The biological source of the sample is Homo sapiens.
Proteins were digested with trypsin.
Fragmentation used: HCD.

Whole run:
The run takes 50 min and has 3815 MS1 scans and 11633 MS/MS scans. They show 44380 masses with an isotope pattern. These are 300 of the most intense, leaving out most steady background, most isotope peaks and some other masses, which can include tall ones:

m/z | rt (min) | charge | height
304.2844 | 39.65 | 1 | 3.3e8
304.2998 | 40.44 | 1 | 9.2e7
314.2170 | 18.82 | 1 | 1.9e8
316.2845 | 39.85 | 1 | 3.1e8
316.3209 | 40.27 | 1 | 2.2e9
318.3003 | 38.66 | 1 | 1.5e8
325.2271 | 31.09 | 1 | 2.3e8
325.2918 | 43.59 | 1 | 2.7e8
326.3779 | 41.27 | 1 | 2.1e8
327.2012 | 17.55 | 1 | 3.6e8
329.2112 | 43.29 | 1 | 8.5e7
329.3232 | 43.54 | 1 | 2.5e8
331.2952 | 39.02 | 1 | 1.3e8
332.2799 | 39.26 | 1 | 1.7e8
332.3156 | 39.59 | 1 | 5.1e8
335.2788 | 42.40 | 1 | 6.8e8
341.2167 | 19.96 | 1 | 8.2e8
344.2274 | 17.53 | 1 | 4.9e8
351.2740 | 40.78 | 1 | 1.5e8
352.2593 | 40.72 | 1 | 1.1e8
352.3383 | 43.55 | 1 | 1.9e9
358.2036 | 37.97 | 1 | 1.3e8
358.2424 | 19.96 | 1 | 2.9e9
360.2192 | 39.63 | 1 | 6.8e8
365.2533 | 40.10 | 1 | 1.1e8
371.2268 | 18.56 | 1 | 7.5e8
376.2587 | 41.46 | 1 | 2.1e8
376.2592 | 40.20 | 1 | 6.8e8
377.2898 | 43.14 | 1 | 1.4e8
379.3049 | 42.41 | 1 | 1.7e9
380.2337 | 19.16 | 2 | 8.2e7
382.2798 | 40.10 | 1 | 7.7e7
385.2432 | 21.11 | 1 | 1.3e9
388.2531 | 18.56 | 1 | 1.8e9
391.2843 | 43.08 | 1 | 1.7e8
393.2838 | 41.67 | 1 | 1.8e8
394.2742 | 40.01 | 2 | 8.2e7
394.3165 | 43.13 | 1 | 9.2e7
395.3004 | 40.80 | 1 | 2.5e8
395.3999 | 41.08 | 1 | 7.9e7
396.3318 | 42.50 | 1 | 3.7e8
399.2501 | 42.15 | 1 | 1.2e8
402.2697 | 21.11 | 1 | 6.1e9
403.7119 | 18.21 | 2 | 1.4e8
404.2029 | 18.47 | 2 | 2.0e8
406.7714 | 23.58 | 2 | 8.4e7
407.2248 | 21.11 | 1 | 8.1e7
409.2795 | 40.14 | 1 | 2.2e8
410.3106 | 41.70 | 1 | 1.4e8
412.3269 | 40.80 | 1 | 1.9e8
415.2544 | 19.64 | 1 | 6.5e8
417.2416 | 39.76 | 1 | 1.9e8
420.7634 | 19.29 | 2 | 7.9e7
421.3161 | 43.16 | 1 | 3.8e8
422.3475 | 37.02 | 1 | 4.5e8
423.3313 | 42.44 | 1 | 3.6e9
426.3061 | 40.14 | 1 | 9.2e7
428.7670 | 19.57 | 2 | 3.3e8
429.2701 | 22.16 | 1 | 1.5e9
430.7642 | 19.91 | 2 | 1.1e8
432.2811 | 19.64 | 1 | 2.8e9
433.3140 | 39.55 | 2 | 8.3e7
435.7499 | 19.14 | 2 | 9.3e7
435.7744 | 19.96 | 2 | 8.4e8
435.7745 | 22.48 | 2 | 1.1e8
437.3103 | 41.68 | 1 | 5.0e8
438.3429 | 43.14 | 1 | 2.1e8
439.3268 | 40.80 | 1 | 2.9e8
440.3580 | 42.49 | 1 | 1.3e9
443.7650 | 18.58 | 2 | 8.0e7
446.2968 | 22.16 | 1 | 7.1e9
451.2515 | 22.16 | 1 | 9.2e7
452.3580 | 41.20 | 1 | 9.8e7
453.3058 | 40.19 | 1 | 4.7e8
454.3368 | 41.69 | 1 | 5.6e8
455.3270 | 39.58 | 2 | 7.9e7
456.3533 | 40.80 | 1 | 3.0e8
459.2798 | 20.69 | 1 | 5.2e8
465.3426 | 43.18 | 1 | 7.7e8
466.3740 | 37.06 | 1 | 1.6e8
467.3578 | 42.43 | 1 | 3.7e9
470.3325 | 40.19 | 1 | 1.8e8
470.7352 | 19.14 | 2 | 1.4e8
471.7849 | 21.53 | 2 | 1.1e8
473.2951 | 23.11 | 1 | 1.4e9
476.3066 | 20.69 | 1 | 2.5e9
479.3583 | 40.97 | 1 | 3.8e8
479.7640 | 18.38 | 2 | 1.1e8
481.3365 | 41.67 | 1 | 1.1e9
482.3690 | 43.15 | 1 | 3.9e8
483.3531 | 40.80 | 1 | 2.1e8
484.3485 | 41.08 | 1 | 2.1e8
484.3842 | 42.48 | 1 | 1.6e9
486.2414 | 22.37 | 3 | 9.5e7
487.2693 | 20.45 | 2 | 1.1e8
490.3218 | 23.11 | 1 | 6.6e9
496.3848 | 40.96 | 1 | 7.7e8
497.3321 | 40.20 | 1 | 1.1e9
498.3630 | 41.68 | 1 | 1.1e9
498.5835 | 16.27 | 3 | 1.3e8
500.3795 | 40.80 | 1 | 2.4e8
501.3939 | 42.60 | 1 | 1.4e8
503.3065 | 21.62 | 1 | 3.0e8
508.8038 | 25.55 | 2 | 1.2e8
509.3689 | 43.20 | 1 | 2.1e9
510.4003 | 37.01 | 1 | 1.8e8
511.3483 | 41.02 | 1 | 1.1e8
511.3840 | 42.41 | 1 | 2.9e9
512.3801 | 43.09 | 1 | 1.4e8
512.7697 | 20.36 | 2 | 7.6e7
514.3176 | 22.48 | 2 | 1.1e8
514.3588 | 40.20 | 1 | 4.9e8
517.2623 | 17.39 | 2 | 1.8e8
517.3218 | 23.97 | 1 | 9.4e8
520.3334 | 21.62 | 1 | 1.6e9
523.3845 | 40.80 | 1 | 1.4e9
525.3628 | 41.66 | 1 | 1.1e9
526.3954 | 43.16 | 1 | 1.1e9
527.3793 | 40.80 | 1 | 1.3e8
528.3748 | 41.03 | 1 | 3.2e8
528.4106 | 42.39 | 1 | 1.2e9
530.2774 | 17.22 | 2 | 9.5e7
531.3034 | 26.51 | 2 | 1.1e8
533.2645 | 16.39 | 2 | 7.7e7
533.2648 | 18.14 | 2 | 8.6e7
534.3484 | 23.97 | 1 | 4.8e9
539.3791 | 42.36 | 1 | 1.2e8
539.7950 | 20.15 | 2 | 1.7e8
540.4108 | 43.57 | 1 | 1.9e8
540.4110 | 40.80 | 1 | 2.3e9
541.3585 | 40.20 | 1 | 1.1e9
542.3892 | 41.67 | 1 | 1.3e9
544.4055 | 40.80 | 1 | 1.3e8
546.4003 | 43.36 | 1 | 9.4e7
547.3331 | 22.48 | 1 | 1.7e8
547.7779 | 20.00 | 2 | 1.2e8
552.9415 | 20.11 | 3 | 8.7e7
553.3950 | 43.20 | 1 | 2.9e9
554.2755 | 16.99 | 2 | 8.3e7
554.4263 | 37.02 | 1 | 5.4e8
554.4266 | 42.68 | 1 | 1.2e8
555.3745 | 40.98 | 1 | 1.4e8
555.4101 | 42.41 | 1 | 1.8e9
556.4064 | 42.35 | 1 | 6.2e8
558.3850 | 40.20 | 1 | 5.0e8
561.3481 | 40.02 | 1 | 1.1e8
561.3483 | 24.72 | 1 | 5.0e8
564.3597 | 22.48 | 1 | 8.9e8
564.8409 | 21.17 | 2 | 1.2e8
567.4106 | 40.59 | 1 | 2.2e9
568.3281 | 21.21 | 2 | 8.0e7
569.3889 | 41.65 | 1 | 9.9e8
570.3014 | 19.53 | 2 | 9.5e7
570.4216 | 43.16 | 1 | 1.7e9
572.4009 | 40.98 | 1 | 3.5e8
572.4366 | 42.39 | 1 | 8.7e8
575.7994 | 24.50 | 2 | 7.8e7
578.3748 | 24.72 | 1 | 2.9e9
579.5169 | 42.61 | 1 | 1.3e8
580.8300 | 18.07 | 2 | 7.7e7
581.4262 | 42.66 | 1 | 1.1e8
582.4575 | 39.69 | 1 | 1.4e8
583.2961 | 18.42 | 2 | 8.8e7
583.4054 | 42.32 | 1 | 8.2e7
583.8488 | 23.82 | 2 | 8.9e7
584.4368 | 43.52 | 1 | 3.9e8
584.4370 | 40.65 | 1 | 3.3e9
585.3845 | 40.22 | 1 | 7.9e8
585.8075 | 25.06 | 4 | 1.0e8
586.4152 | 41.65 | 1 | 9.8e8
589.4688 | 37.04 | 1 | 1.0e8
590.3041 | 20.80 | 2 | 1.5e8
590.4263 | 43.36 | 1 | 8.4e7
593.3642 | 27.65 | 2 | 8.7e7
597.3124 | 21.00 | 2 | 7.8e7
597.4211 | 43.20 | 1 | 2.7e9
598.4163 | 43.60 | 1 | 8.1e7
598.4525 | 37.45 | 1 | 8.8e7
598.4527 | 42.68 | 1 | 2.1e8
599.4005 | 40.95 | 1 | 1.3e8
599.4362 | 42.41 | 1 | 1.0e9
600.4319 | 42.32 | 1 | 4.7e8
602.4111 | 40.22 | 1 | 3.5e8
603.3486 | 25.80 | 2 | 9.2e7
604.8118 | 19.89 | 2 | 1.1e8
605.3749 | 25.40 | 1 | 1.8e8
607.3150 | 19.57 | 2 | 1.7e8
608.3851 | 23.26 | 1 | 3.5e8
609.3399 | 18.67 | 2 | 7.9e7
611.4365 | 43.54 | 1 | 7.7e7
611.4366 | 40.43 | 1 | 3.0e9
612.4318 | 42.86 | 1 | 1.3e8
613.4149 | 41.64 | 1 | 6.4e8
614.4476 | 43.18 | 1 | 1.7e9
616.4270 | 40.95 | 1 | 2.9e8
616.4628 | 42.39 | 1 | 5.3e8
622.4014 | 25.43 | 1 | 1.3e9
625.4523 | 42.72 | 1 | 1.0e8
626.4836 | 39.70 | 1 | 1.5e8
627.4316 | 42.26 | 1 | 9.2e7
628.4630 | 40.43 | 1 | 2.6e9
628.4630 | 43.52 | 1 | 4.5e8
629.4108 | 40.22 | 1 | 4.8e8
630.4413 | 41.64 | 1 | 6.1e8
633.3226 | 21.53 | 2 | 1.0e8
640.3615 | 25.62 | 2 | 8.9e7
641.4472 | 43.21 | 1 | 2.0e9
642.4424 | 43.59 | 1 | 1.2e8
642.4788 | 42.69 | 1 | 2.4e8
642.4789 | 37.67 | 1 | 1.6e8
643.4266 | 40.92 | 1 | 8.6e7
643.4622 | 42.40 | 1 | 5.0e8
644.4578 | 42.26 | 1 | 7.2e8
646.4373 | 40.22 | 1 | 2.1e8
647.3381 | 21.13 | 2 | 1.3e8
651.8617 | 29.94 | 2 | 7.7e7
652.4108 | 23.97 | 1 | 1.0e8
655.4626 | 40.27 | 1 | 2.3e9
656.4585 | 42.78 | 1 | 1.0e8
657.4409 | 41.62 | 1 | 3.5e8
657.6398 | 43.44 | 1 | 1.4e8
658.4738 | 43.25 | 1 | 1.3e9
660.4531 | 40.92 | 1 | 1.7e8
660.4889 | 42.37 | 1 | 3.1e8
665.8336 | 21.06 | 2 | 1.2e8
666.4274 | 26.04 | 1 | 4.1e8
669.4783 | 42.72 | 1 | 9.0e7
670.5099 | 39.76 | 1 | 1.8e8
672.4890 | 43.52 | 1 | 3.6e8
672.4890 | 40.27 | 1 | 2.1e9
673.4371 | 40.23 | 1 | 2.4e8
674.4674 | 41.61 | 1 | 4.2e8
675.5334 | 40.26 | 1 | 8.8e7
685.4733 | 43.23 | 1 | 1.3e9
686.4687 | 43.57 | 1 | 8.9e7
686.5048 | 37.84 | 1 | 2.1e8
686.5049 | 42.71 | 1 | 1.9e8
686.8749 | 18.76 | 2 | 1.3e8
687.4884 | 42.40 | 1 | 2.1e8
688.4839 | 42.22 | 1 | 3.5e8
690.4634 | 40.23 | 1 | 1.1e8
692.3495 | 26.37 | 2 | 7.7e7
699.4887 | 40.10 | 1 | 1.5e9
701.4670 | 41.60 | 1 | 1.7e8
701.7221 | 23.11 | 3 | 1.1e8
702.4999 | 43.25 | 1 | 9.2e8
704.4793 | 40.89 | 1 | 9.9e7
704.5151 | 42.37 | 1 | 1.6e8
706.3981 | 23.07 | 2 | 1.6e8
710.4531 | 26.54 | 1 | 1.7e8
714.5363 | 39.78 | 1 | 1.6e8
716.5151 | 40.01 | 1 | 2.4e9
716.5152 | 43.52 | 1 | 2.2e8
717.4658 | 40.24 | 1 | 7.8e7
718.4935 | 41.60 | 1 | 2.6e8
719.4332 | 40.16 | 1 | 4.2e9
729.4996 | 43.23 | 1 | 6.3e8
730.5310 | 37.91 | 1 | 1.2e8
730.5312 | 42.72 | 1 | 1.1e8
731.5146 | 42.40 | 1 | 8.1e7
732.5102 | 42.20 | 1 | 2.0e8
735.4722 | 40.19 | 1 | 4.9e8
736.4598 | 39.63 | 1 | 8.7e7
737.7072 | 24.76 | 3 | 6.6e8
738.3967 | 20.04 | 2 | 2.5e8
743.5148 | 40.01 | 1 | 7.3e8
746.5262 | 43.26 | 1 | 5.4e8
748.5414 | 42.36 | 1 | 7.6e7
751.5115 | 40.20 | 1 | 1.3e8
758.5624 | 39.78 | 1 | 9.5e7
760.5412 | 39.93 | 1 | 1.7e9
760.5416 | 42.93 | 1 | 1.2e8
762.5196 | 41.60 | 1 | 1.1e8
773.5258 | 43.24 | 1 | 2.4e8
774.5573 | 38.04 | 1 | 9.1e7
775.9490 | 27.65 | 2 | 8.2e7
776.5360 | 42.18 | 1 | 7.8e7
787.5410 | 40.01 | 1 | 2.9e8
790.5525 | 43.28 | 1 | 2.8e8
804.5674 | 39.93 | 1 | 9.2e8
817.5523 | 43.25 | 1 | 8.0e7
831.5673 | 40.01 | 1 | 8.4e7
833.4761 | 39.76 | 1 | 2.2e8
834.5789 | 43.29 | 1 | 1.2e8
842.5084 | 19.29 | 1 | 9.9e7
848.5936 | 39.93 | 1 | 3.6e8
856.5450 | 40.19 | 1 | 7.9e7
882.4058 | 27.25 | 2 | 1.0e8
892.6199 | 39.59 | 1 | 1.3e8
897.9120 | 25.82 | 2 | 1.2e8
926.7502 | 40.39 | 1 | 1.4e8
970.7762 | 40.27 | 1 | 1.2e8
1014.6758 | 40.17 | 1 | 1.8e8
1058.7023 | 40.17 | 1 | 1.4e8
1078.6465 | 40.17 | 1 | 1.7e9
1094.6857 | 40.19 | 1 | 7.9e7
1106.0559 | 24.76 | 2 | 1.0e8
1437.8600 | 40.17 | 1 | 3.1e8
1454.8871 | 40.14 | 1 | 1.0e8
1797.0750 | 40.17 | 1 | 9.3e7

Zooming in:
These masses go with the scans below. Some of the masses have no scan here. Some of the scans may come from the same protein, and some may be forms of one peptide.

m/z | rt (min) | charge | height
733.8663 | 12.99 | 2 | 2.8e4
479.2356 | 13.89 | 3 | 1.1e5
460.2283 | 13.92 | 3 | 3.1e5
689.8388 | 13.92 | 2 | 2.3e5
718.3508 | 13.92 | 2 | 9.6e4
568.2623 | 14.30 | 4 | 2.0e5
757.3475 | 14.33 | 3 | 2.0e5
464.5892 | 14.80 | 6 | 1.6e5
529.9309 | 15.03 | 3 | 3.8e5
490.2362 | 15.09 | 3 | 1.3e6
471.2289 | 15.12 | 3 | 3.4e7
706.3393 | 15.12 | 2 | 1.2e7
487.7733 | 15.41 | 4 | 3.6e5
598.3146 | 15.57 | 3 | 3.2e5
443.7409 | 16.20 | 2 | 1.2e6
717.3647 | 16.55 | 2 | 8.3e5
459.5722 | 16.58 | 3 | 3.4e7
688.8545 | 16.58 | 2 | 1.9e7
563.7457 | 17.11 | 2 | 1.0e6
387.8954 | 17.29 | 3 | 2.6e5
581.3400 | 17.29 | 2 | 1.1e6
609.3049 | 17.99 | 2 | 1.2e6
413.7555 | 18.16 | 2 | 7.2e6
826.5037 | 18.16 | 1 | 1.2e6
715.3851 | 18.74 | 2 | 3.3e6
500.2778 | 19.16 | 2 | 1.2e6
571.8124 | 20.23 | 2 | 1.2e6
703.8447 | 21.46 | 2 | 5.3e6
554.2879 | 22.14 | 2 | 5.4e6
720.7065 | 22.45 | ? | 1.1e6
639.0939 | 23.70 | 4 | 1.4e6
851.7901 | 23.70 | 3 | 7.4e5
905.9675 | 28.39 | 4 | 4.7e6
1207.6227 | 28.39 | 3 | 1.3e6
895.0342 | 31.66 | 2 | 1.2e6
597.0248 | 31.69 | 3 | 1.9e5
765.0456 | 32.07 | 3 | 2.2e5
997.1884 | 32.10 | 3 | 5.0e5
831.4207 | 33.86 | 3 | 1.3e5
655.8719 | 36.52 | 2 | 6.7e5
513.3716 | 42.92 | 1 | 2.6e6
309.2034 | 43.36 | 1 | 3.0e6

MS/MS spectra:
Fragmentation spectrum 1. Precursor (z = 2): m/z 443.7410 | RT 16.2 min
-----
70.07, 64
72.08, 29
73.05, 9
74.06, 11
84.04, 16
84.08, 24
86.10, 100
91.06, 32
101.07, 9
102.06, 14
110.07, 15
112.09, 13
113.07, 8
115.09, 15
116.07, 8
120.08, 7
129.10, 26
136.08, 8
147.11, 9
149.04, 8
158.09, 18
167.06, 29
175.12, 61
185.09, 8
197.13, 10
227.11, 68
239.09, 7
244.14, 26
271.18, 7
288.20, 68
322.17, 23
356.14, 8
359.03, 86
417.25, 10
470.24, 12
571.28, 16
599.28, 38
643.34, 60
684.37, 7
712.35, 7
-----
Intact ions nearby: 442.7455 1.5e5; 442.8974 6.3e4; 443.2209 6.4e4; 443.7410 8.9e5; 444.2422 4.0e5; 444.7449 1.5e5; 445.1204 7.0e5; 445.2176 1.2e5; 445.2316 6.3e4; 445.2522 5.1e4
Best match: SRPEELR [90%]
Ion assignments:
imm(P): 70.07
imm(E-H2O): 84.04
imm(L/I): 86.10
imm(E): 102.06
imm(R-NH3): 112.09
y1-NH3: 158.09
y1: 175.12
b2-NH3: 227.11
b2: 244.14
y2-NH3: 271.18
y2: 288.20
y5^2: 322.17
internal PEE: 356.14
y3: 417.25
b4: 470.24
a5: 571.28
b5: 599.28
y5: 643.34
a6: 684.37
b6: 712.35

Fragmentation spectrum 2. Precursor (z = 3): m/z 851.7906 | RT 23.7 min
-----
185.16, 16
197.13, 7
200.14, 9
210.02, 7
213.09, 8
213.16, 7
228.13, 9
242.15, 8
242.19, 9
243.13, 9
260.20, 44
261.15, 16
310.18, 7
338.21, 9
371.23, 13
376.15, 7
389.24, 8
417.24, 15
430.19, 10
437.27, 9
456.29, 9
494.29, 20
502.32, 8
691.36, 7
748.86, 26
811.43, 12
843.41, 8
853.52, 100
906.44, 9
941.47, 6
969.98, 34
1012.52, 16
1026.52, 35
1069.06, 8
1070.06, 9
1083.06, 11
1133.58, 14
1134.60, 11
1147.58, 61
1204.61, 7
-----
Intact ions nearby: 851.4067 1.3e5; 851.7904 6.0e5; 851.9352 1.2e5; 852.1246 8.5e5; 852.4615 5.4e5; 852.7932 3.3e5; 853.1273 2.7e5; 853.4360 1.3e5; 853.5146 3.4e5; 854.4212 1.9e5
Best match: IVSRPEELRED[+57.0215]DVGTGAGLLEIK [20%]; else IVSRPEELRE[+57.0215]DDVGTGAGLLEIK [15%]
Ion assignments (best match):
a2: 185.16
b2: 213.16
internal AGL: 242.15
y2-H2O: 242.19
internal EL: 243.13
y2: 260.20
y3-H2O: 371.23
y3: 389.24
b4: 456.29
y4: 502.32
b11^2: 691.36
b12^2: 748.86
b7: 811.43
b17^2: 941.47
b18^2: 969.98
b19^2: 1026.52
b20^2: 1083.06
b21^2: 1147.58

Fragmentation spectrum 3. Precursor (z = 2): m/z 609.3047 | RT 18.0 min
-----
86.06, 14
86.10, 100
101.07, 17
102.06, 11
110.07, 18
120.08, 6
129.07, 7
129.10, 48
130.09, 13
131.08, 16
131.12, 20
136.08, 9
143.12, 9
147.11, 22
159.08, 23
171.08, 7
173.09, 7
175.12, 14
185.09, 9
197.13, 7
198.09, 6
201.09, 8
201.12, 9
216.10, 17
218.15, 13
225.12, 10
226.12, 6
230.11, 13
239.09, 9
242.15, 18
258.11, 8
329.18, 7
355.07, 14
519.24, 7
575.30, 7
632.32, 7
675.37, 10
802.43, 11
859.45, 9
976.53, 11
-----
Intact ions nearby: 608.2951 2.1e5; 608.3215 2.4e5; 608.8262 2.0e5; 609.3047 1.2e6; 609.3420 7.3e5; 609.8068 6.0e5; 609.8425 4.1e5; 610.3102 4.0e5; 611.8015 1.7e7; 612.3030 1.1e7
Best match: not identified

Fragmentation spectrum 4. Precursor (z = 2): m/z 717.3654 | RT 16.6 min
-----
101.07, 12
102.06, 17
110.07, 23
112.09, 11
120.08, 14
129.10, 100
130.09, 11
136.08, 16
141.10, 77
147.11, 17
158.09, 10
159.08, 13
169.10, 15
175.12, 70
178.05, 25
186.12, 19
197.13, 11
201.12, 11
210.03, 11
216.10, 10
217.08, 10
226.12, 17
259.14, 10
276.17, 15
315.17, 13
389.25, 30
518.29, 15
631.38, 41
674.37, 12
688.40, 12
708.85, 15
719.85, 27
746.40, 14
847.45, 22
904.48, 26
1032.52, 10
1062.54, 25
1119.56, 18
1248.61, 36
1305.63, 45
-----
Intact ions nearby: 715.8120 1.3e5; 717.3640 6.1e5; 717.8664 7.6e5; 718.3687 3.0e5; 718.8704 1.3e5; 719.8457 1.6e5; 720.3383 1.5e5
Best match: unidentified

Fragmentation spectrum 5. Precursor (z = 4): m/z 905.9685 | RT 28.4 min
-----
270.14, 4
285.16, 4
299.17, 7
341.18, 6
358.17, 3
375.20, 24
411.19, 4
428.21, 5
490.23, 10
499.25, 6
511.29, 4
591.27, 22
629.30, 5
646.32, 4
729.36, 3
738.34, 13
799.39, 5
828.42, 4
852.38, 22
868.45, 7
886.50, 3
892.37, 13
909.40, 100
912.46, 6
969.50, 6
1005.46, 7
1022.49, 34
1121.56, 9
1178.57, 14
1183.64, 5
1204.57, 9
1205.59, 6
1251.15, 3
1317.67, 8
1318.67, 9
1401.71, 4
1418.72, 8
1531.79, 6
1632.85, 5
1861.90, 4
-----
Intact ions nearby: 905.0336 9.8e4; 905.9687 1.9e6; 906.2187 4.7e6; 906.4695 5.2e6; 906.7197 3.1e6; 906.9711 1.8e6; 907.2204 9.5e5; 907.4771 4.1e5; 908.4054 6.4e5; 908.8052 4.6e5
Best match: ANLEAFTVDKDITLTNDKPATAIGVIGNFTDAER [99%]
Ion assignments:
internal PAT: 270.14
internal IGN: 285.16
b3: 299.17
internal DKP: 341.18
y3-NH3: 358.17
y3: 375.20
b4-NH3: 411.19
b4: 428.21
y4: 490.23
b5: 499.25
internal PATAIG: 511.29
y5: 591.27
b6-NH3: 629.30
b6: 646.32
b7-H2O: 729.36
y6: 738.34
b8-H2O: 828.42
y7: 852.38
y8-NH3: 892.37
y8: 909.40
y9-NH3: 1005.46
y9: 1022.49
y10: 1121.56
y11: 1178.57
b11: 1204.57
b12: 1317.67
b12 M+1: 1318.67
b13: 1418.72
b14: 1531.79
b15: 1632.85
b17: 1861.90

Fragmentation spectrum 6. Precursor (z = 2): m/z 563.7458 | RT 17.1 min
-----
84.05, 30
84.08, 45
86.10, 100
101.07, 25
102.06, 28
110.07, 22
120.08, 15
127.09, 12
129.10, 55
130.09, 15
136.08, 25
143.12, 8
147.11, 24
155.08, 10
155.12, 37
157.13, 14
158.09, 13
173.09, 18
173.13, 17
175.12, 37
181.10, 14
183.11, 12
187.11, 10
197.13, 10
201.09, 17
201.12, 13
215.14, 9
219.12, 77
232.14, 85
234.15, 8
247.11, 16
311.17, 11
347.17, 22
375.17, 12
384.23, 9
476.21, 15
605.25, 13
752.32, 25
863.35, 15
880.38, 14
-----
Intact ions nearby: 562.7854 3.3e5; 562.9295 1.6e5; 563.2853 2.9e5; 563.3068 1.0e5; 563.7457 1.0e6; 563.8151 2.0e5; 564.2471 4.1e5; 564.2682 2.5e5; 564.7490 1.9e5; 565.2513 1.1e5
Best match: M[+15.9949]VQFEEN[+0.9840]GR [99%]
Ion assignments:
imm(E-H2O): 84.05
imm(Q): 101.07
imm(E): 102.06
imm(F): 120.08
y1-NH3: 158.09
y1: 175.12
b2-CH4SO: 183.11
a2: 219.12
y2: 232.14
b2: 247.11
b3-CH4SO: 311.17
y3: 347.17
b3: 375.17
y4: 476.21
y5: 605.25
y6: 752.32
y7-NH3: 863.35
y7: 880.38

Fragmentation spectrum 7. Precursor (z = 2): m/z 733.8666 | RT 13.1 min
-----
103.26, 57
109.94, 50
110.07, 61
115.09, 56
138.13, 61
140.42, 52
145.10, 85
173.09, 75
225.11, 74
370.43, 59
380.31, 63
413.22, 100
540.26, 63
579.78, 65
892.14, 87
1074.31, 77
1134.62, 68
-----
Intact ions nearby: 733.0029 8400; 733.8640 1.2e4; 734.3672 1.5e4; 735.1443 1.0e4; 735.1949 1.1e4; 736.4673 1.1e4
Best match: TATPQQAQEVHEK [60%]
Ion assignments:
imm(H): 110.07
a2: 145.10
b2: 173.09
y3: 413.22
y9-NH3^2: 540.26

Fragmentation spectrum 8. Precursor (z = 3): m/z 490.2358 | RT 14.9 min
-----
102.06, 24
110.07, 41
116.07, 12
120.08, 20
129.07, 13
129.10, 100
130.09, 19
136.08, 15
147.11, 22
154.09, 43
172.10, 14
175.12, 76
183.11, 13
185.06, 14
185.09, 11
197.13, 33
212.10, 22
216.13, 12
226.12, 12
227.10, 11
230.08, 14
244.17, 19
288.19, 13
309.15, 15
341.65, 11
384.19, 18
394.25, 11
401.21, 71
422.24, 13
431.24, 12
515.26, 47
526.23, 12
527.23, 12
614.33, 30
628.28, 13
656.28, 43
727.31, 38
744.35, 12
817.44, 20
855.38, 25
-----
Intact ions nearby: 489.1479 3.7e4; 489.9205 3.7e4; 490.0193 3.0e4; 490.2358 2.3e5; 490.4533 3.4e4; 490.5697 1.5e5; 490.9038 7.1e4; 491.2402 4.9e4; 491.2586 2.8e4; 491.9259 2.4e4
Best match: [+57.0215]-AFHNEAQVNPER [65%]; else AFH[+57.0215]NEAQVNPER [20%]
Ion assignments (best match):
imm(E): 102.06
imm(H): 110.07
imm(F): 120.08
b1: 129.07
y1: 175.12
internal NP: 212.10
internal PE: 227.10
y3-NH3: 384.19
y3: 401.21
y4: 515.26
b4: 527.23
y5: 614.33
a5: 628.28
b5: 656.28
b6: 727.31
b7: 855.38

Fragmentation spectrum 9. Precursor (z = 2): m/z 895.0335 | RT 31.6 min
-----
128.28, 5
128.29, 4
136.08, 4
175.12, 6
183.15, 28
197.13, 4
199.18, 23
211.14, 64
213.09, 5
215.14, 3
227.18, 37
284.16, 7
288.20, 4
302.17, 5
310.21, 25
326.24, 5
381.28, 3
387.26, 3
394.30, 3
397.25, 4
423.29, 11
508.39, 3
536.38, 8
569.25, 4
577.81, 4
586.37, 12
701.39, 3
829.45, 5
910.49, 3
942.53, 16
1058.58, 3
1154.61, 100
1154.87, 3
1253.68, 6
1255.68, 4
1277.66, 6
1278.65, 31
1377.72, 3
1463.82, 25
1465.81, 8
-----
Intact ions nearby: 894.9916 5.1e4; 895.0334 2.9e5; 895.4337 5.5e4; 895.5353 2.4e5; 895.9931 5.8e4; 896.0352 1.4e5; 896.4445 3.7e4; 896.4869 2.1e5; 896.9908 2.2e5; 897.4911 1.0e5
Best match: LLVPLVPDLQDVAQLR [99%]
Ion assignments:
y1: 175.12
internal PL-CO: 183.15
internal VP: 197.13
a2: 199.18
internal PL: 211.14
internal PD: 213.09
b2: 227.18
y2: 288.20
internal LVP: 310.21
b3: 326.24
b4: 423.29
a5: 508.39
b5: 536.38
internal PDLQD: 569.25
y10^2: 577.81
y5: 586.37
y6: 701.39
y7: 829.45
y8: 942.53
y10: 1154.61
y11: 1253.68
y13: 1463.82

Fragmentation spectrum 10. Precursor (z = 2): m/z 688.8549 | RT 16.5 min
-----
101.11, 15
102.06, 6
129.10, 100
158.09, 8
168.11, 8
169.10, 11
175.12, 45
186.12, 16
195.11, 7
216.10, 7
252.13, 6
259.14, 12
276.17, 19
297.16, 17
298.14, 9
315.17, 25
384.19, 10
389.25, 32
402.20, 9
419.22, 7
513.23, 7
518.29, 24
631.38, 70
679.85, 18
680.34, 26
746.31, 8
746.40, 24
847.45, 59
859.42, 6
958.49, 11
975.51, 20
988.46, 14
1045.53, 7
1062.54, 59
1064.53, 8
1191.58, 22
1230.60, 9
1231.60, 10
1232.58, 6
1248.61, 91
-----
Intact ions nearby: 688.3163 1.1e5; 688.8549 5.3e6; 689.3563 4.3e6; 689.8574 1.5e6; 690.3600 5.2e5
Best match: KGESQTDIEITR [99%]
Ion assignments:
a1: 101.11
imm(E): 102.06
y1-NH3: 158.09
b2-H2O: 168.11
b2-NH3: 169.10
y1: 175.12
b2: 186.12
internal SQ: 216.10
y2-NH3: 259.14
y2: 276.17
b3-H2O: 297.16
b3-NH3: 298.14
b3: 315.17
b4-H2O: 384.19
y3: 389.25
b4: 402.20
b5-NH3: 513.23
y4: 518.29
y5: 631.38
precursor-H2O^2: 679.85
precursor-NH3^2: 680.34
y6: 746.40
y7: 847.45
b8: 859.42
y8-NH3: 958.49
y8: 975.51
b9: 988.46
y9: 1062.54
y10: 1191.58
y11-H2O: 1230.60
y11-H2O M+1: 1231.60
y11: 1248.61

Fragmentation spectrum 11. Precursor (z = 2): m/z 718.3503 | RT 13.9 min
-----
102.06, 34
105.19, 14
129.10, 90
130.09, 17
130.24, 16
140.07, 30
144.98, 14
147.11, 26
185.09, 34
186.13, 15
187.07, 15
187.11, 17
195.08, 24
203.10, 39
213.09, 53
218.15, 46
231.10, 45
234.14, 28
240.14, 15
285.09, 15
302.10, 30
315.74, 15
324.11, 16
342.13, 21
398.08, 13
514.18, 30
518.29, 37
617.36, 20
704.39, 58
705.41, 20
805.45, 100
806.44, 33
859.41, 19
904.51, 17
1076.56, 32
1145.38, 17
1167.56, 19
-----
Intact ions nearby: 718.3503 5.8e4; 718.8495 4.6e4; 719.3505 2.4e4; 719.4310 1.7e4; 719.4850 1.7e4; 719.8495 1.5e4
Best match: ETEGDVTSVKD[+57.0215]AK [45%]; else ETEGDVTSVK[+57.0215]DAK [25%]
Ion assignments (best match):
a1: 102.06
y1-H2O: 129.10
y1-NH3: 130.09
y1: 147.11
internal EG: 187.07
internal SV: 187.11
a2: 203.10
b2-H2O: 213.09
y2: 218.15
b2: 231.10
internal EGD: 302.10
b3-H2O: 342.13
b5-H2O: 514.18
y4: 518.29
y5: 617.36
y6: 704.39
y7: 805.45
y8: 904.51
y10: 1076.56

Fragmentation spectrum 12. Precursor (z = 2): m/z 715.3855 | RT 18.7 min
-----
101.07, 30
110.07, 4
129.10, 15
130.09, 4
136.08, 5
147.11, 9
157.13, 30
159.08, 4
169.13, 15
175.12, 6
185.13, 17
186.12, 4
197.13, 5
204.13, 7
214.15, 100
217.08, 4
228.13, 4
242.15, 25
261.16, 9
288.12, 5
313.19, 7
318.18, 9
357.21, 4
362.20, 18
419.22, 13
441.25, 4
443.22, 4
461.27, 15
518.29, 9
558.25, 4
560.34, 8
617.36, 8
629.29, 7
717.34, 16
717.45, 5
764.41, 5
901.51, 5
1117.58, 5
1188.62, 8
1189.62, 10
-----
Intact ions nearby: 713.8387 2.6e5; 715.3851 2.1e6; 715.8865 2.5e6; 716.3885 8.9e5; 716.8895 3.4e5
Best match: [+57.0215]-AIADTGANVVVTGGK [70%]
Ion assignments:
a1: 101.07
y1-H2O: 129.10
y1-NH3: 130.09
y1: 147.11
internal IA-CO: 157.13
internal TG: 159.08
internal IA: 185.13
y2-H2O: 186.12
y2: 204.13
a2: 214.15
internal DT: 217.08
b2: 242.15
y3: 261.16
internal ADT: 288.12
b3: 313.19
internal VVTG: 357.21
y4: 362.20
y5: 461.27
y6: 560.34
y10: 901.51
y12: 1117.58
y13: 1188.62
y13 M+1: 1189.62

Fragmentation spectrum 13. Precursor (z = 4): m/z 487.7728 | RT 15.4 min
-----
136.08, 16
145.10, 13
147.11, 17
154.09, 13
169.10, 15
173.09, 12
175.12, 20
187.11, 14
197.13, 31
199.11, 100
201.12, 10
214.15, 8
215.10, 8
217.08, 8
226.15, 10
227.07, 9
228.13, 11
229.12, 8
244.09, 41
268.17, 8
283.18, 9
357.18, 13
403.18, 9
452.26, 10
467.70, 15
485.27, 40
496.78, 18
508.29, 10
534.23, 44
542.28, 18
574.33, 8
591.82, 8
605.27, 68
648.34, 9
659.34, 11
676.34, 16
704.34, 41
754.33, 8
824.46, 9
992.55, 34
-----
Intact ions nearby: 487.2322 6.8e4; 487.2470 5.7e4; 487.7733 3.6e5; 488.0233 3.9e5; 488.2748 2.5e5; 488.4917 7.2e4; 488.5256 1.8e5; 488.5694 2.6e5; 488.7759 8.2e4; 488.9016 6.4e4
Best match: no confident match

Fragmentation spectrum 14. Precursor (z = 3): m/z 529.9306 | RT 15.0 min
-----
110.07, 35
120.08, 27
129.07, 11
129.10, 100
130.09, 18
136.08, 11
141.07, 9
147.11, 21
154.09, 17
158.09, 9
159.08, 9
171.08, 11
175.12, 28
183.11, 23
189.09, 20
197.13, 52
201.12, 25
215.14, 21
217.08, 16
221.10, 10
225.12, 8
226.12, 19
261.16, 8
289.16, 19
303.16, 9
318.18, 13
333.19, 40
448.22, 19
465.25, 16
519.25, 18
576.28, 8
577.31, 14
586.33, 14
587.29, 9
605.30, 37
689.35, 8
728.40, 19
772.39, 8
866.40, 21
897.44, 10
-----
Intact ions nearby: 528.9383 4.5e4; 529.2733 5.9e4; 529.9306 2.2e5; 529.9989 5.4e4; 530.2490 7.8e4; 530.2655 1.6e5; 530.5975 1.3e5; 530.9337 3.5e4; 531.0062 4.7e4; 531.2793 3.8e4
Best match: EVKEHVGTDQFGNK [90%]
Ion assignments:
imm(H): 110.07
imm(F): 120.08
y1-H2O: 129.10
y1-NH3: 130.09
y1: 147.11
a2: 201.12
y2: 261.16
b5-H2O^2: 303.16
y3: 318.18
y4-NH3: 448.22
y4: 465.25
y5-NH3: 576.28
b5-H2O: 605.30
y8: 866.40

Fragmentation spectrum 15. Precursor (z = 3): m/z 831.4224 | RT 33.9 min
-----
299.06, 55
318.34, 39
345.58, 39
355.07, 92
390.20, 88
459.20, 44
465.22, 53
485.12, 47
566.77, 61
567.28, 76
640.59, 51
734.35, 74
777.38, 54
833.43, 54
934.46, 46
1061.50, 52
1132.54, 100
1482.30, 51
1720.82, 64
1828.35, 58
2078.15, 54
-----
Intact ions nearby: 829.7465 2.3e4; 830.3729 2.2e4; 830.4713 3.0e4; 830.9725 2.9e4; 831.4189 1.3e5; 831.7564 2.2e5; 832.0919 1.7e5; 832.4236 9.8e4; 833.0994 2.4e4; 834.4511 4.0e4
Best match: LHADVYTFNALIEATVC[+57.0215]AINEK [90%]
Ion assignments:
y3: 390.20
internal C[+57.0215]AIN: 459.20
b10^2: 566.77
b10^2 M+1: 567.28
y6: 734.35
y7: 833.43
y8: 934.46
b9: 1061.50
b10: 1132.54

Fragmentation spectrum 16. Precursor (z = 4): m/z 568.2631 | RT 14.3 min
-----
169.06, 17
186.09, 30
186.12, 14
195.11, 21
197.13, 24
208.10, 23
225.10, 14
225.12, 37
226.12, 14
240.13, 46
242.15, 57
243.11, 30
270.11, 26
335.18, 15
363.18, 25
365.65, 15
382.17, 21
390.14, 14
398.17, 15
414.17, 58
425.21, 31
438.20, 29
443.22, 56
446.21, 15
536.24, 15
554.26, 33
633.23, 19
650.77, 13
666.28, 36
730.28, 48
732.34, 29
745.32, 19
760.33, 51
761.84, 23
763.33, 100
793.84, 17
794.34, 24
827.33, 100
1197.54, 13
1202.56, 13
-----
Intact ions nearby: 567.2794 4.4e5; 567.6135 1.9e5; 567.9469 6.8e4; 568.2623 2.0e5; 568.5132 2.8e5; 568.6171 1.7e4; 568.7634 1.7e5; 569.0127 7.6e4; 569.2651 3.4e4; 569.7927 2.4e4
Best match: LQGQKEPGDQGPAHPPGADM[+15.9949]SH [90%]
Ion assignments:
y2-H2O: 225.10
b2-NH3: 225.12
internal GPA: 226.12
b2: 242.15
y2: 243.11
internal PGD: 270.11
internal GPAH: 363.18
y7^2: 365.65
y8-CH4SO^2: 382.17
y3: 390.14
internal PGDQ: 398.17
y8^2: 414.17
internal PPGAD: 438.20
internal GQKE: 443.22
y6: 633.23
y13-NH3^2: 650.77
y7: 730.28
y16-CH4SO^2: 761.84
y8-CH4SO: 763.33
y16^2: 793.84
y16^2 M+1: 794.34
y8: 827.33

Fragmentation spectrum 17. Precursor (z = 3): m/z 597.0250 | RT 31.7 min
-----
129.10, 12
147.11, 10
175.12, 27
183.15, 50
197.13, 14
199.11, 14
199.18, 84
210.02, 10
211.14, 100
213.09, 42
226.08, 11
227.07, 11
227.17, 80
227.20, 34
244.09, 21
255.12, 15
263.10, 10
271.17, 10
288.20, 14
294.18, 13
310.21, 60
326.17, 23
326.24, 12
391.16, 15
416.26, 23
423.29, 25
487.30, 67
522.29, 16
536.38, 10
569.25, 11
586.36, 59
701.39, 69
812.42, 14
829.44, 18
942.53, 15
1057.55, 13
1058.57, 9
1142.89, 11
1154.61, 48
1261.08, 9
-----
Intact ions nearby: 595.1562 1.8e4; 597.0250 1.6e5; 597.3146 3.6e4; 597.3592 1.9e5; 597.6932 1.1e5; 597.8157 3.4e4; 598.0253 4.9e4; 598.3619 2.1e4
The same neutral mass as scan 9, in a different charge state and at about the same time. Shared peaks include that scan's b5, y1, y2, y5, y6, y7, y8 and y10.
Best match: LLVPLVPDLQDVAQLR [99%]
Ion assignments:
y1: 175.12
internal PL-CO: 183.15
internal VP: 197.13
a2: 199.18
internal PL: 211.14
internal PD: 213.09
b2: 227.17
internal QD: 244.09
y2-NH3: 271.17
y2: 288.20
internal LVP: 310.21
internal PDL: 326.17
b3: 326.24
y3: 416.26
b4: 423.29
y4: 487.30
internal PLVPD: 522.29
b5: 536.38
internal PDLQD: 569.25
y5: 586.36
y6: 701.39
y7-NH3: 812.42
y7: 829.44
y8: 942.53
y9: 1057.55
y10: 1154.61

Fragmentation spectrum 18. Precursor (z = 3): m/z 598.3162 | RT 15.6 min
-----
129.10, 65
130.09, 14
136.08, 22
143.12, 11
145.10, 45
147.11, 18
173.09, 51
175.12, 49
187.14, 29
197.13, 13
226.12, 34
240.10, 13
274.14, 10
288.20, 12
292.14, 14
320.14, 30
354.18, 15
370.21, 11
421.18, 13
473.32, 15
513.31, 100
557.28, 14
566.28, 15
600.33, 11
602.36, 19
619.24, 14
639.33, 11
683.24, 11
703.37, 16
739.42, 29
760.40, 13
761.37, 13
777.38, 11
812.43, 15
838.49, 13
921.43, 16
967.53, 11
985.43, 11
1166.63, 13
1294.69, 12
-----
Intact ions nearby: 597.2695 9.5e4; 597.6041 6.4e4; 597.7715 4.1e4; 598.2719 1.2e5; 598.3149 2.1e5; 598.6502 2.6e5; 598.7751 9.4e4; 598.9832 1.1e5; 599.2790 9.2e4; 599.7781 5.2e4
Best match: TATPQQAQEVHEK[+57.0215]LR [80%]; else TATPQQAQEVHE[+57.0215]KLR [5%]
Ion assignments (best match):
a2: 145.10
b2: 173.09
y1: 175.12
b3: 274.14
y2: 288.20
internal PQQ: 354.18
y5^2: 370.21
y3: 473.32
y4: 602.36
y10-NH3^2: 639.33
y11-NH3^2: 703.37
y5: 739.42
y12^2: 760.40
y6: 838.49
y7: 967.53
y9: 1166.63
y10: 1294.69

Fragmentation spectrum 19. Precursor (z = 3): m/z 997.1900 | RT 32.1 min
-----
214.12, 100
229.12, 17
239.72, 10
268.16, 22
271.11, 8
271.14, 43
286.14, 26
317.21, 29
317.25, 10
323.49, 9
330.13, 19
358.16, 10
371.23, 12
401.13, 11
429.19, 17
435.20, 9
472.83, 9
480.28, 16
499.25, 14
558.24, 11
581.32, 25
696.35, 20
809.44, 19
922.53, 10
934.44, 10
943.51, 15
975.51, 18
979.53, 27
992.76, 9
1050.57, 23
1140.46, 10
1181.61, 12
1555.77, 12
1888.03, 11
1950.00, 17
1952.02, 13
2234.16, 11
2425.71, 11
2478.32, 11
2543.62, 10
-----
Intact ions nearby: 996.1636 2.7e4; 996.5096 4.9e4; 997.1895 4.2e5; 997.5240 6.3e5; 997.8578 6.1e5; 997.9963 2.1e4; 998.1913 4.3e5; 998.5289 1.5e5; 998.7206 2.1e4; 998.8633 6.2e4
Best match: NVGLDIEAEVPAVKDM[+15.9949]LEAGILDTYLGK [90%]
Ion assignments:
b2: 214.12
internal LD: 229.12
internal VPA: 268.16
b3: 271.14
internal GLD: 286.14
y3: 317.21
internal EAE: 330.13
internal DIE: 358.16
internal DIEA: 429.19
y4: 480.28
b5: 499.25
y5: 581.32
y6: 696.35
y7: 809.44
y8: 922.53
y18-CH4SO^2: 943.51
y18^2: 975.51
y9: 979.53
y10: 1050.57
y18: 1950.00

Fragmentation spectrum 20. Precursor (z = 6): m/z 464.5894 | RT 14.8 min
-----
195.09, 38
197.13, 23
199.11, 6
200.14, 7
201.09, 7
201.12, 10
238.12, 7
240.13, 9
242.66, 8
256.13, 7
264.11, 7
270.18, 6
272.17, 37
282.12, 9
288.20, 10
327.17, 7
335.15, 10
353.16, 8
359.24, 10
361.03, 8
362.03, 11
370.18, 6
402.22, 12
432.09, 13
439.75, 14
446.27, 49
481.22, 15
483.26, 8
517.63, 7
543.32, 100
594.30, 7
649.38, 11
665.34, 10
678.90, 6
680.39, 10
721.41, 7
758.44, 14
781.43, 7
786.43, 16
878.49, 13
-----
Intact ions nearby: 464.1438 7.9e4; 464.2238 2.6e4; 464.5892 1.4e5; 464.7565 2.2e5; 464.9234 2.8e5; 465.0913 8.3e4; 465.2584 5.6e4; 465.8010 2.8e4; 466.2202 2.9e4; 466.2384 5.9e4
Best match: GHSAQIAKPIRPGQHPAASPTHPSAIR [99%]
Ion assignments:
b2: 195.09
internal PT: 199.11
internal AK: 200.14
internal ASP-H2O: 238.12
internal PAA: 240.13
internal ASP: 256.13
b3-H2O: 264.11
y5^2: 272.17
b3: 282.12
internal PAAS: 327.17
b4-H2O: 335.15
b4: 353.16
y3: 359.24
y12^3: 402.22
y8^2: 439.75
y4: 446.27
b5: 481.22
y9^2: 483.26
y5: 543.32
b6: 594.30
internal PIRPGQ: 649.38
b7: 665.34
y6: 680.39
b14^2: 721.41
y7: 781.43
y8: 878.49

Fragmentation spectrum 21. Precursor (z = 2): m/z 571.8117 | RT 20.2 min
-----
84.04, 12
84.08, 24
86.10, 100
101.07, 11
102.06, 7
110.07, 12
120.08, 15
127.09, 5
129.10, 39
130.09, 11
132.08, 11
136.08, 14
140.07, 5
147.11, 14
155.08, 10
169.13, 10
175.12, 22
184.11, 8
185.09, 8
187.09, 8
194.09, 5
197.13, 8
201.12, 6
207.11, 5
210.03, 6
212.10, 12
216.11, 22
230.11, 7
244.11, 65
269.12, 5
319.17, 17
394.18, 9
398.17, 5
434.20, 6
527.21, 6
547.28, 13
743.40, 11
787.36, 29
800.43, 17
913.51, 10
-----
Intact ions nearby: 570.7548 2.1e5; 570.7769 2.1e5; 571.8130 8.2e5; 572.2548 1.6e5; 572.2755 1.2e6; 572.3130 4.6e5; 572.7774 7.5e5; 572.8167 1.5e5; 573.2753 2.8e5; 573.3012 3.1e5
Best match: QTLGPVLDSGR [99%]
Ion assignments:
imm(Q-NH3): 84.04
imm(L/I): 86.10
a1: 101.07
y1: 175.12
b2-H2O: 212.10
b2: 230.11
y3: 319.17
y4: 434.20
y5: 547.28
y7: 743.40
y8: 800.43
y9: 913.51

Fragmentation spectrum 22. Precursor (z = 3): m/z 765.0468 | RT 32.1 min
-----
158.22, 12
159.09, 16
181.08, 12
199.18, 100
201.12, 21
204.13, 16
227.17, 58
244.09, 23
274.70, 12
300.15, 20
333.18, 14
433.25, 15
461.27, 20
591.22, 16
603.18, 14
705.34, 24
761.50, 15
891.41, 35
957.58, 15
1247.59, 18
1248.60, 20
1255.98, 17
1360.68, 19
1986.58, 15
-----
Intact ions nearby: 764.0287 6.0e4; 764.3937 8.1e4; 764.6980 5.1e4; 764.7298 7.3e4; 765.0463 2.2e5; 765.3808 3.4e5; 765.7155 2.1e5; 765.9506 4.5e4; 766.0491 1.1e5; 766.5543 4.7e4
Best match: ILADLEDYLNELWEDKEGK [90%]
Ion assignments:
imm(W): 159.09
a2: 199.18
y2: 204.13
b2: 227.17
internal NE: 244.09
internal LAD: 300.15
y3: 333.18
y4: 461.27
y6: 705.34
y7: 891.41
y10: 1247.59
y10 M+1: 1248.60
y11: 1360.68

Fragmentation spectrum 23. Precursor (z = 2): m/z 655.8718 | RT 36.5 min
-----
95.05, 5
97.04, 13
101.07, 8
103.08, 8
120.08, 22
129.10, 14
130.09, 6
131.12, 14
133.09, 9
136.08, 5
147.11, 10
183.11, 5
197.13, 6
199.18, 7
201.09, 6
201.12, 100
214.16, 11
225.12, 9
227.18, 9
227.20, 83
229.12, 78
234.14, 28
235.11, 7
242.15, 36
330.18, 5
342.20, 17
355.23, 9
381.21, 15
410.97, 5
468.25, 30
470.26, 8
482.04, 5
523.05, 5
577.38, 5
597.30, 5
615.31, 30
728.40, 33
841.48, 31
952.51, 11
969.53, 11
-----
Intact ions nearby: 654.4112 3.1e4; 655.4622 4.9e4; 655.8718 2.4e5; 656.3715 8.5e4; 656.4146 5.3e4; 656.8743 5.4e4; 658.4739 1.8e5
Best match: DLLQIIFSFSK [99%]
Ion assignments:
imm(Q): 101.07
imm(F): 120.08
y1-H2O: 129.10
y1-NH3: 130.09
y1: 147.11
internal LL-CO: 199.18
a2: 201.12
internal LQ-CO: 214.16
internal LL: 227.18
b2: 229.12
y2: 234.14
internal FS: 235.11
internal LQ: 242.15
b3: 342.20
internal LLQ: 355.23
y3: 381.21
y4: 468.25
b4: 470.26
y5-H2O: 597.30
y5: 615.31
y6: 728.40
y7: 841.48
y8-NH3: 952.51
y8: 969.53

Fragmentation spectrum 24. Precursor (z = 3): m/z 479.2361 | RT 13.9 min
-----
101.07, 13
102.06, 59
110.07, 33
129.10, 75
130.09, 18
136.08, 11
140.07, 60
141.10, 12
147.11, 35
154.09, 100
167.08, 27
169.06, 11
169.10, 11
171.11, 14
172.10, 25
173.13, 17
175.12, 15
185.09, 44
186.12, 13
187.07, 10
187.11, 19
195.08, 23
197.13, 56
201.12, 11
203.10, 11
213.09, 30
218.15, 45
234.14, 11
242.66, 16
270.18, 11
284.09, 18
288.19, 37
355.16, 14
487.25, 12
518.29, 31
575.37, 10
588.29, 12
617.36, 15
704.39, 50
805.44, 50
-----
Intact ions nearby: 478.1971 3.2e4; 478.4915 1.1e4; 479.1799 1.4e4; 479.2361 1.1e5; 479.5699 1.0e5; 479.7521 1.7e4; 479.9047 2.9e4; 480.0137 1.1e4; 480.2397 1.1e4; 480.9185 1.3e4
Best match: ETEGDVTSVKD[+57.0215]AK [45%]; else ETEGDVTSVK[+57.0215]DAK [30%]
Ion assignments (best match):
a1: 102.06
y1-H2O: 129.10
y1-NH3: 130.09
y1: 147.11
y2-NH3: 201.12
a2: 203.10
b2-H2O: 213.09
y2: 218.15
internal SVKD[+57.0215]: 487.25
y4: 518.29
y5: 617.36
y6: 704.39
y7: 805.44

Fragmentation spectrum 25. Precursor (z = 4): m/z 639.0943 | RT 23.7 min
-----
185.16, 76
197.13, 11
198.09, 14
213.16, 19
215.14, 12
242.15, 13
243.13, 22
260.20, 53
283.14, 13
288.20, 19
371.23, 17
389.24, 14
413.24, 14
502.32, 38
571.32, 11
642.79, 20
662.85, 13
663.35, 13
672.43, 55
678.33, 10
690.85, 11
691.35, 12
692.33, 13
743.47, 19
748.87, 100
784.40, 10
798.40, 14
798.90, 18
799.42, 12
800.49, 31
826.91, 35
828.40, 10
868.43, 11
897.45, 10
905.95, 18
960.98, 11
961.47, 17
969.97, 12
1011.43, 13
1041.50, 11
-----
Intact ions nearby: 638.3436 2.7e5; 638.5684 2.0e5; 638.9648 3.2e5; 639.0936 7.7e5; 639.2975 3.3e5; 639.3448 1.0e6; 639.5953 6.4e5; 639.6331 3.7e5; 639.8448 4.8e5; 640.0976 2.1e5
Best match: IVSRPEELREDD[+57.0215]VGTGAGLLEIK [25%]; else IVSRPEELRED[+57.0215]DVGTGAGLLEIK [15%]; else IVSRPEE[+57.0215]LREDDVGTGAGLLEIK [10%]; else IVSRPEELRE[+57.0215]DDVGTGAGLLEIK [10%]
Ion assignments (best match):
a2: 185.16
b2: 213.16
internal EL-CO: 215.14
internal AGL: 242.15
internal EL: 243.13
y2: 260.20
y3-H2O: 371.23
y3: 389.24
internal GLLE: 413.24
y4: 502.32
b11^2: 662.85
b11^2 M+1: 663.35
y6: 672.43
y7: 743.47
b12^2: 748.87
b13^2: 798.40
b13^2 M+1: 798.90
y8: 800.49
b14^2: 826.91
b15-H2O^2: 868.43
b16^2: 905.95
b18-H2O^2: 960.98
b18-NH3^2: 961.47
b18^2: 969.97

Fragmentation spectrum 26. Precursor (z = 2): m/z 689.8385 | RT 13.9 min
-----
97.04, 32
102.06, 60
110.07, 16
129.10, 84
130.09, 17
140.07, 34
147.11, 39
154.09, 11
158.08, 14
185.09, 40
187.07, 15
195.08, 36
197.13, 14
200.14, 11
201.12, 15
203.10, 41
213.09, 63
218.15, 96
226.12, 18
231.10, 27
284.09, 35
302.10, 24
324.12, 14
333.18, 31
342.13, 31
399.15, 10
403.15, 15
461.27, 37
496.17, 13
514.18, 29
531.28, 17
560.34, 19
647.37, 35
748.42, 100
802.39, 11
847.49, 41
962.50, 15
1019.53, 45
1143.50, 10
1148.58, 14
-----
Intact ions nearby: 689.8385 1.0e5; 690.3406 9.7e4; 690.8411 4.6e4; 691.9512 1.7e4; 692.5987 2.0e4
Best match: ETEGDVTSVKDAK [99%]
Ion assignments:
a1: 102.06
y1-H2O: 129.10
y1-NH3: 130.09
y1: 147.11
internal EG: 187.07
y2-H2O: 200.14
y2-NH3: 201.12
a2: 203.10
b2-H2O: 213.09
y2: 218.15
b2: 231.10
internal EGD-H2O: 284.09
internal EGD: 302.10
y3: 333.18
b3-H2O: 342.13
b4-H2O: 399.15
internal TEGD: 403.15
y4: 461.27
b5-H2O: 514.18
y5: 560.34
y6: 647.37
y7: 748.42
y8: 847.49
y10: 1019.53
y11: 1148.58

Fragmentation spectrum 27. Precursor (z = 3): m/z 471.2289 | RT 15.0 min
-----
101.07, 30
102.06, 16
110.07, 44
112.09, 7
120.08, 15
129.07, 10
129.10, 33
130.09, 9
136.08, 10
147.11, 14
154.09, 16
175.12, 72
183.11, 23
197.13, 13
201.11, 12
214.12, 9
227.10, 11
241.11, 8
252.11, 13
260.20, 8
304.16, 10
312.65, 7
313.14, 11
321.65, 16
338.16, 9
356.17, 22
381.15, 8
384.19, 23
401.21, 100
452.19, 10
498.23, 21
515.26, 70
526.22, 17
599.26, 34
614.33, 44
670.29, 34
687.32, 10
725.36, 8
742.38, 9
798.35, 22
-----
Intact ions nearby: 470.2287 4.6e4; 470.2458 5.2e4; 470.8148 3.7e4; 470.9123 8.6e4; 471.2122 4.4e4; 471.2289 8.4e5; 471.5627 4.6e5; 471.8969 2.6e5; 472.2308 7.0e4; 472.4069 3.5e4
Best match: AFHNEAQVNPER [99%]
Ion assignments:
imm(Q): 101.07
imm(E): 102.06
imm(H): 110.07
imm(R-NH3): 112.09
imm(F): 120.08
y1: 175.12
y3^2: 201.11
internal VN: 214.12
internal PE: 227.10
internal HN: 252.11
y2: 304.16
b3-H2O: 338.16
b3: 356.17
internal HNE: 381.15
y3-NH3: 384.19
y3: 401.21
internal HNEA: 452.19
y4-NH3: 498.23
y4: 515.26
b5: 599.26
y5: 614.33
b6: 670.29
y6-NH3: 725.36
y6: 742.38
b7: 798.35

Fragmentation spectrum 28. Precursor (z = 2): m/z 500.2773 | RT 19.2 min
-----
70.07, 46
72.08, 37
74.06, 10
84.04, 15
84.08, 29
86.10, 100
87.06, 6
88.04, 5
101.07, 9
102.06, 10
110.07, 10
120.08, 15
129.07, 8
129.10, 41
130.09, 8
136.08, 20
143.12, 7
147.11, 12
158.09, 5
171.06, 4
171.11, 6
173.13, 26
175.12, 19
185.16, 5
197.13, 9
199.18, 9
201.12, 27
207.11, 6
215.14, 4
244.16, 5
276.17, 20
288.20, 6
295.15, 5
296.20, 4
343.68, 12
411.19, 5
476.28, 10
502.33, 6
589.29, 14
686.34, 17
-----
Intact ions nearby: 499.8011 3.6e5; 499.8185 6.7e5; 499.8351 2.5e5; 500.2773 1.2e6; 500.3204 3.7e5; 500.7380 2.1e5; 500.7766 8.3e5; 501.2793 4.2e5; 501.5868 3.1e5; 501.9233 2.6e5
Best match: SLLPPTDTR [99%]
Ion assignments:
imm(P): 70.07
imm(T): 74.06
imm(L/I): 86.10
imm(D): 88.04
y1-NH3: 158.09
a2: 173.13
y1: 175.12
b2: 201.12
y2: 276.17
y5^2: 295.15
b3-H2O: 296.20
y6^2: 343.68
internal PPTD: 411.19
y5: 589.29
y6: 686.34

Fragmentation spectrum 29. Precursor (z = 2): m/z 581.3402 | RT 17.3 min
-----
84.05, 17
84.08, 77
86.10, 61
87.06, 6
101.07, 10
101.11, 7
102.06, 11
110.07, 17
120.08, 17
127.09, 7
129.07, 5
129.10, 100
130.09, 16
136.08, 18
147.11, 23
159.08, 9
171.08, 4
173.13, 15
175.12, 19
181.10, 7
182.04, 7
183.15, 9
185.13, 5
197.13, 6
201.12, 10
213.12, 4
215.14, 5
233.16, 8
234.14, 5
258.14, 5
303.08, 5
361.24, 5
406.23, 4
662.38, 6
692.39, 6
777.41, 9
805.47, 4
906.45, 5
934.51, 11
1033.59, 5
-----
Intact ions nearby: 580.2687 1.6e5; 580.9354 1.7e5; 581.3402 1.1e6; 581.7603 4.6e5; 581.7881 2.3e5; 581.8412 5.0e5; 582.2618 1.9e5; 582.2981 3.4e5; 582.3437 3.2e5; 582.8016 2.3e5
Best match: KVEITTETIK [99%]
Ion assignments:
imm(E-H2O): 84.05
imm(K-NH3): 84.08
imm(L/I): 86.10
a1: 101.11
imm(E): 102.06
y1-H2O: 129.10
y1-NH3: 130.09
y1: 147.11
y3: 361.24
y6: 692.39
y7: 805.47
y8: 934.51
y9: 1033.59

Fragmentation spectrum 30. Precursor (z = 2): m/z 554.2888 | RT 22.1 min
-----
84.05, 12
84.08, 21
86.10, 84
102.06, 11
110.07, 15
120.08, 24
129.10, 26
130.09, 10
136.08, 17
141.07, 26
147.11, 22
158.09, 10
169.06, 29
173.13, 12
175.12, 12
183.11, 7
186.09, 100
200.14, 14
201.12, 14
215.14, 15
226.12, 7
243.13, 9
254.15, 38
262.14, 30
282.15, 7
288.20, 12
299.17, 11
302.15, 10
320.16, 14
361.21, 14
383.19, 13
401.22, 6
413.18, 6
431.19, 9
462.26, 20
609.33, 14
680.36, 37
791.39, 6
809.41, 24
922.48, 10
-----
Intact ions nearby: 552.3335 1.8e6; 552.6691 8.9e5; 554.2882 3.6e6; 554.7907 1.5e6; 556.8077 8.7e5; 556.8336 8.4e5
Best match: ANLEAFTVDK [99%]
Ion assignments:
imm(E-H2O): 84.05
imm(K-NH3): 84.08
imm(L/I): 86.10
imm(E): 102.06
imm(F): 120.08
y1-H2O: 129.10
y1-NH3: 130.09
y1: 147.11
a2: 158.09
b2-NH3: 169.06
internal TV-CO: 173.13
internal TV-H2O: 183.11
b2: 186.09
internal TV: 201.12
internal LE-CO: 215.14
internal LE: 243.13
y2: 262.14
b3-NH3: 282.15
b3: 299.17
internal AFT-H2O: 302.15
internal AFT: 320.16
y3: 361.21
y4: 462.26
y5: 609.33
y6: 680.36
y7-H2O: 791.39
y7: 809.41

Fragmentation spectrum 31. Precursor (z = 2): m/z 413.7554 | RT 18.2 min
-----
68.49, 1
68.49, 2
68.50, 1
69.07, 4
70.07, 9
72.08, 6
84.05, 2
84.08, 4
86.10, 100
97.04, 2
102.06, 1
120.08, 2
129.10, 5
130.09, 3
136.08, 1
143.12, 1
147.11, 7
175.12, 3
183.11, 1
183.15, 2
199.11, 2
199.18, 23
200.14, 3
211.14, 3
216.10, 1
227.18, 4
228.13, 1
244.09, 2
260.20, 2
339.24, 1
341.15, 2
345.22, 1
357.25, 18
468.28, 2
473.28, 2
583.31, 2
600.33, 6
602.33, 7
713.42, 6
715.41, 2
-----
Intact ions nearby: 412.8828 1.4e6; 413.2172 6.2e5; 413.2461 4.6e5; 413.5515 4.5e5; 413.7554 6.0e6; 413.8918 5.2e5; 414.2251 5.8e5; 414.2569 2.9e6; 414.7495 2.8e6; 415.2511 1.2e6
Best match: ILNEPLK [99%]
Ion assignments:
imm(P): 70.07
imm(E-H2O): 84.05
imm(K-NH3): 84.08
imm(L/I): 86.10
imm(E): 102.06
y1-H2O: 129.10
y1-NH3: 130.09
y1: 147.11
internal PL-CO: 183.15
a2: 199.18
internal LN-CO: 200.14
internal PL: 211.14
internal NE-CO: 216.10
b2: 227.18
internal LN: 228.13
internal NE: 244.09
y2: 260.20
y3-H2O: 339.24
internal NEP: 341.15
y3: 357.25
y4-H2O: 468.28
y5-NH3: 583.31
y5: 600.33
y6: 713.42

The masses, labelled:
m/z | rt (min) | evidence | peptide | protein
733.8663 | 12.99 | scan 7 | TATPQQAQEVHEK (uncertain) | TPI1, if the peptide is right
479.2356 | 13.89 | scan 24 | ETEGDVTSVKD[+57.0215]AK (only a guess) | CCT8, if the peptide is right
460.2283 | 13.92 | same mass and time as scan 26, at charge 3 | ETEGDVTSVKDAK | CCT8
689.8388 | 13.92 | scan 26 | ETEGDVTSVKDAK | CCT8
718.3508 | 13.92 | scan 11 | ETEGDVTSVKD[+57.0215]AK (only a guess) | CCT8, if the peptide is right
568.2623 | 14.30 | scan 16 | LQGQKEPGDQGPAHPPGADM[+15.9949]SH | MRPS2
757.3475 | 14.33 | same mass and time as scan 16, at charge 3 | LQGQKEPGDQGPAHPPGADM[+15.9949]SH | MRPS2
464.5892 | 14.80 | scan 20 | GHSAQIAKPIRPGQHPAASPTHPSAIR | KIF5B
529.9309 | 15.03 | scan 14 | EVKEHVGTDQFGNK | NDUFAF2
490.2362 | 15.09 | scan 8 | [+57.0215]-AFHNEAQVNPER (site uncertain) | TCP1
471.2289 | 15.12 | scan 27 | AFHNEAQVNPER | TCP1
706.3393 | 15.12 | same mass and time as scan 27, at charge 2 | AFHNEAQVNPER | TCP1
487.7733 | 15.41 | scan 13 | not assigned | -
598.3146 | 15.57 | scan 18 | TATPQQAQEVHEK[+57.0215]LR (site uncertain) | TPI1
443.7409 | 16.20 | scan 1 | SRPEELR | CCT3 (or a close relative)
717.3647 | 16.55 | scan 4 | not assigned | -
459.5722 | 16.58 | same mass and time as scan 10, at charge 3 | KGESQTDIEITR | CCT3
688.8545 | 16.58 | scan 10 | KGESQTDIEITR | CCT3
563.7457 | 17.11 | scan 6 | M[+15.9949]VQFEEN[+0.9840]GR | CCT3
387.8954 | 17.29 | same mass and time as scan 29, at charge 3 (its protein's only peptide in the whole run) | KVEITTETIK | PIGK (rests on one peptide)
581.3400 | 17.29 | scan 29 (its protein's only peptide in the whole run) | KVEITTETIK | PIGK (rests on one peptide)
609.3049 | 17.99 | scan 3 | not assigned | -
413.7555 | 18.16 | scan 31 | ILNEPLK | MRPS2
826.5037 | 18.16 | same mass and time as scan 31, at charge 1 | ILNEPLK | MRPS2
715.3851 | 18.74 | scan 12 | [+57.0215]-AIADTGANVVVTGGK (uncertain) | CCT8, if the peptide is right
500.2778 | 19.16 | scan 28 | SLLPPTDTR | OSBPL3
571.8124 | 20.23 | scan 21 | QTLGPVLDSGR | OSBPL3
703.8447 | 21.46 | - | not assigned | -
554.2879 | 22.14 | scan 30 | ANLEAFTVDK | KIF5B
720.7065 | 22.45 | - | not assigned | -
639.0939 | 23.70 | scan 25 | IVSRPEELREDD[+57.0215]VGTGAGLLEIK (only a guess) | CCT3, if the peptide is right
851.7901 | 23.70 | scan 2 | IVSRPEELRED[+57.0215]DVGTGAGLLEIK (only a guess) | CCT3, if the peptide is right
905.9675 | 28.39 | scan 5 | ANLEAFTVDKDITLTNDKPATAIGVIGNFTDAER | KIF5B
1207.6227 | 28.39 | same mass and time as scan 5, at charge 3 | ANLEAFTVDKDITLTNDKPATAIGVIGNFTDAER | KIF5B
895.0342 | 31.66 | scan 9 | LLVPLVPDLQDVAQLR | ESYT1
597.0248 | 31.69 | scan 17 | LLVPLVPDLQDVAQLR | ESYT1
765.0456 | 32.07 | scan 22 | ILADLEDYLNELWEDKEGK | EIF3CL (or a close relative)
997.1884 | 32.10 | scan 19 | NVGLDIEAEVPAVKDM[+15.9949]LEAGILDTYLGK | CCT8
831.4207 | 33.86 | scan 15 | LHADVYTFNALIEATVC[+57.0215]AINEK | PTCD3
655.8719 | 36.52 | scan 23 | DLLQIIFSFSK | LRPPRC
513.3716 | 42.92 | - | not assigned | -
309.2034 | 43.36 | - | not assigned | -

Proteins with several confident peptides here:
- Scans 1, 6 and 10: 3 peptides of T-complex protein 1 subunit gamma (CCT3, P49368). These scans cover residues 182-190, 249-260 and 333-339 of its 545 residues. 1 of the peptides could also come from a close relative. Scans 2 and 25 may belong here too.
- Scans 5, 20 and 30: 3 peptides of Kinesin-1 heavy chain (KIF5B, P33176). These scans cover residues 385-418 and 915-941 of its 963 residues.
- Scans 16 and 31: 2 peptides of Small ribosomal subunit protein uS2m (MRPS2, Q9Y399). These scans cover residues 62-68 and 273-294 of its 296 residues.
- Scans 19 and 26: 2 peptides of T-complex protein 1 subunit theta (CCT8, P50990). These scans cover residues 226-238 and 477-504 of its 548 residues. Scans 11, 12 and 24 may belong here too.
- Scans 21 and 28: 2 peptides of Oxysterol-binding protein-related protein 3 (OSBPL3, Q9H4L5). These scans cover residues 496-506 and 801-809 of its 887 residues.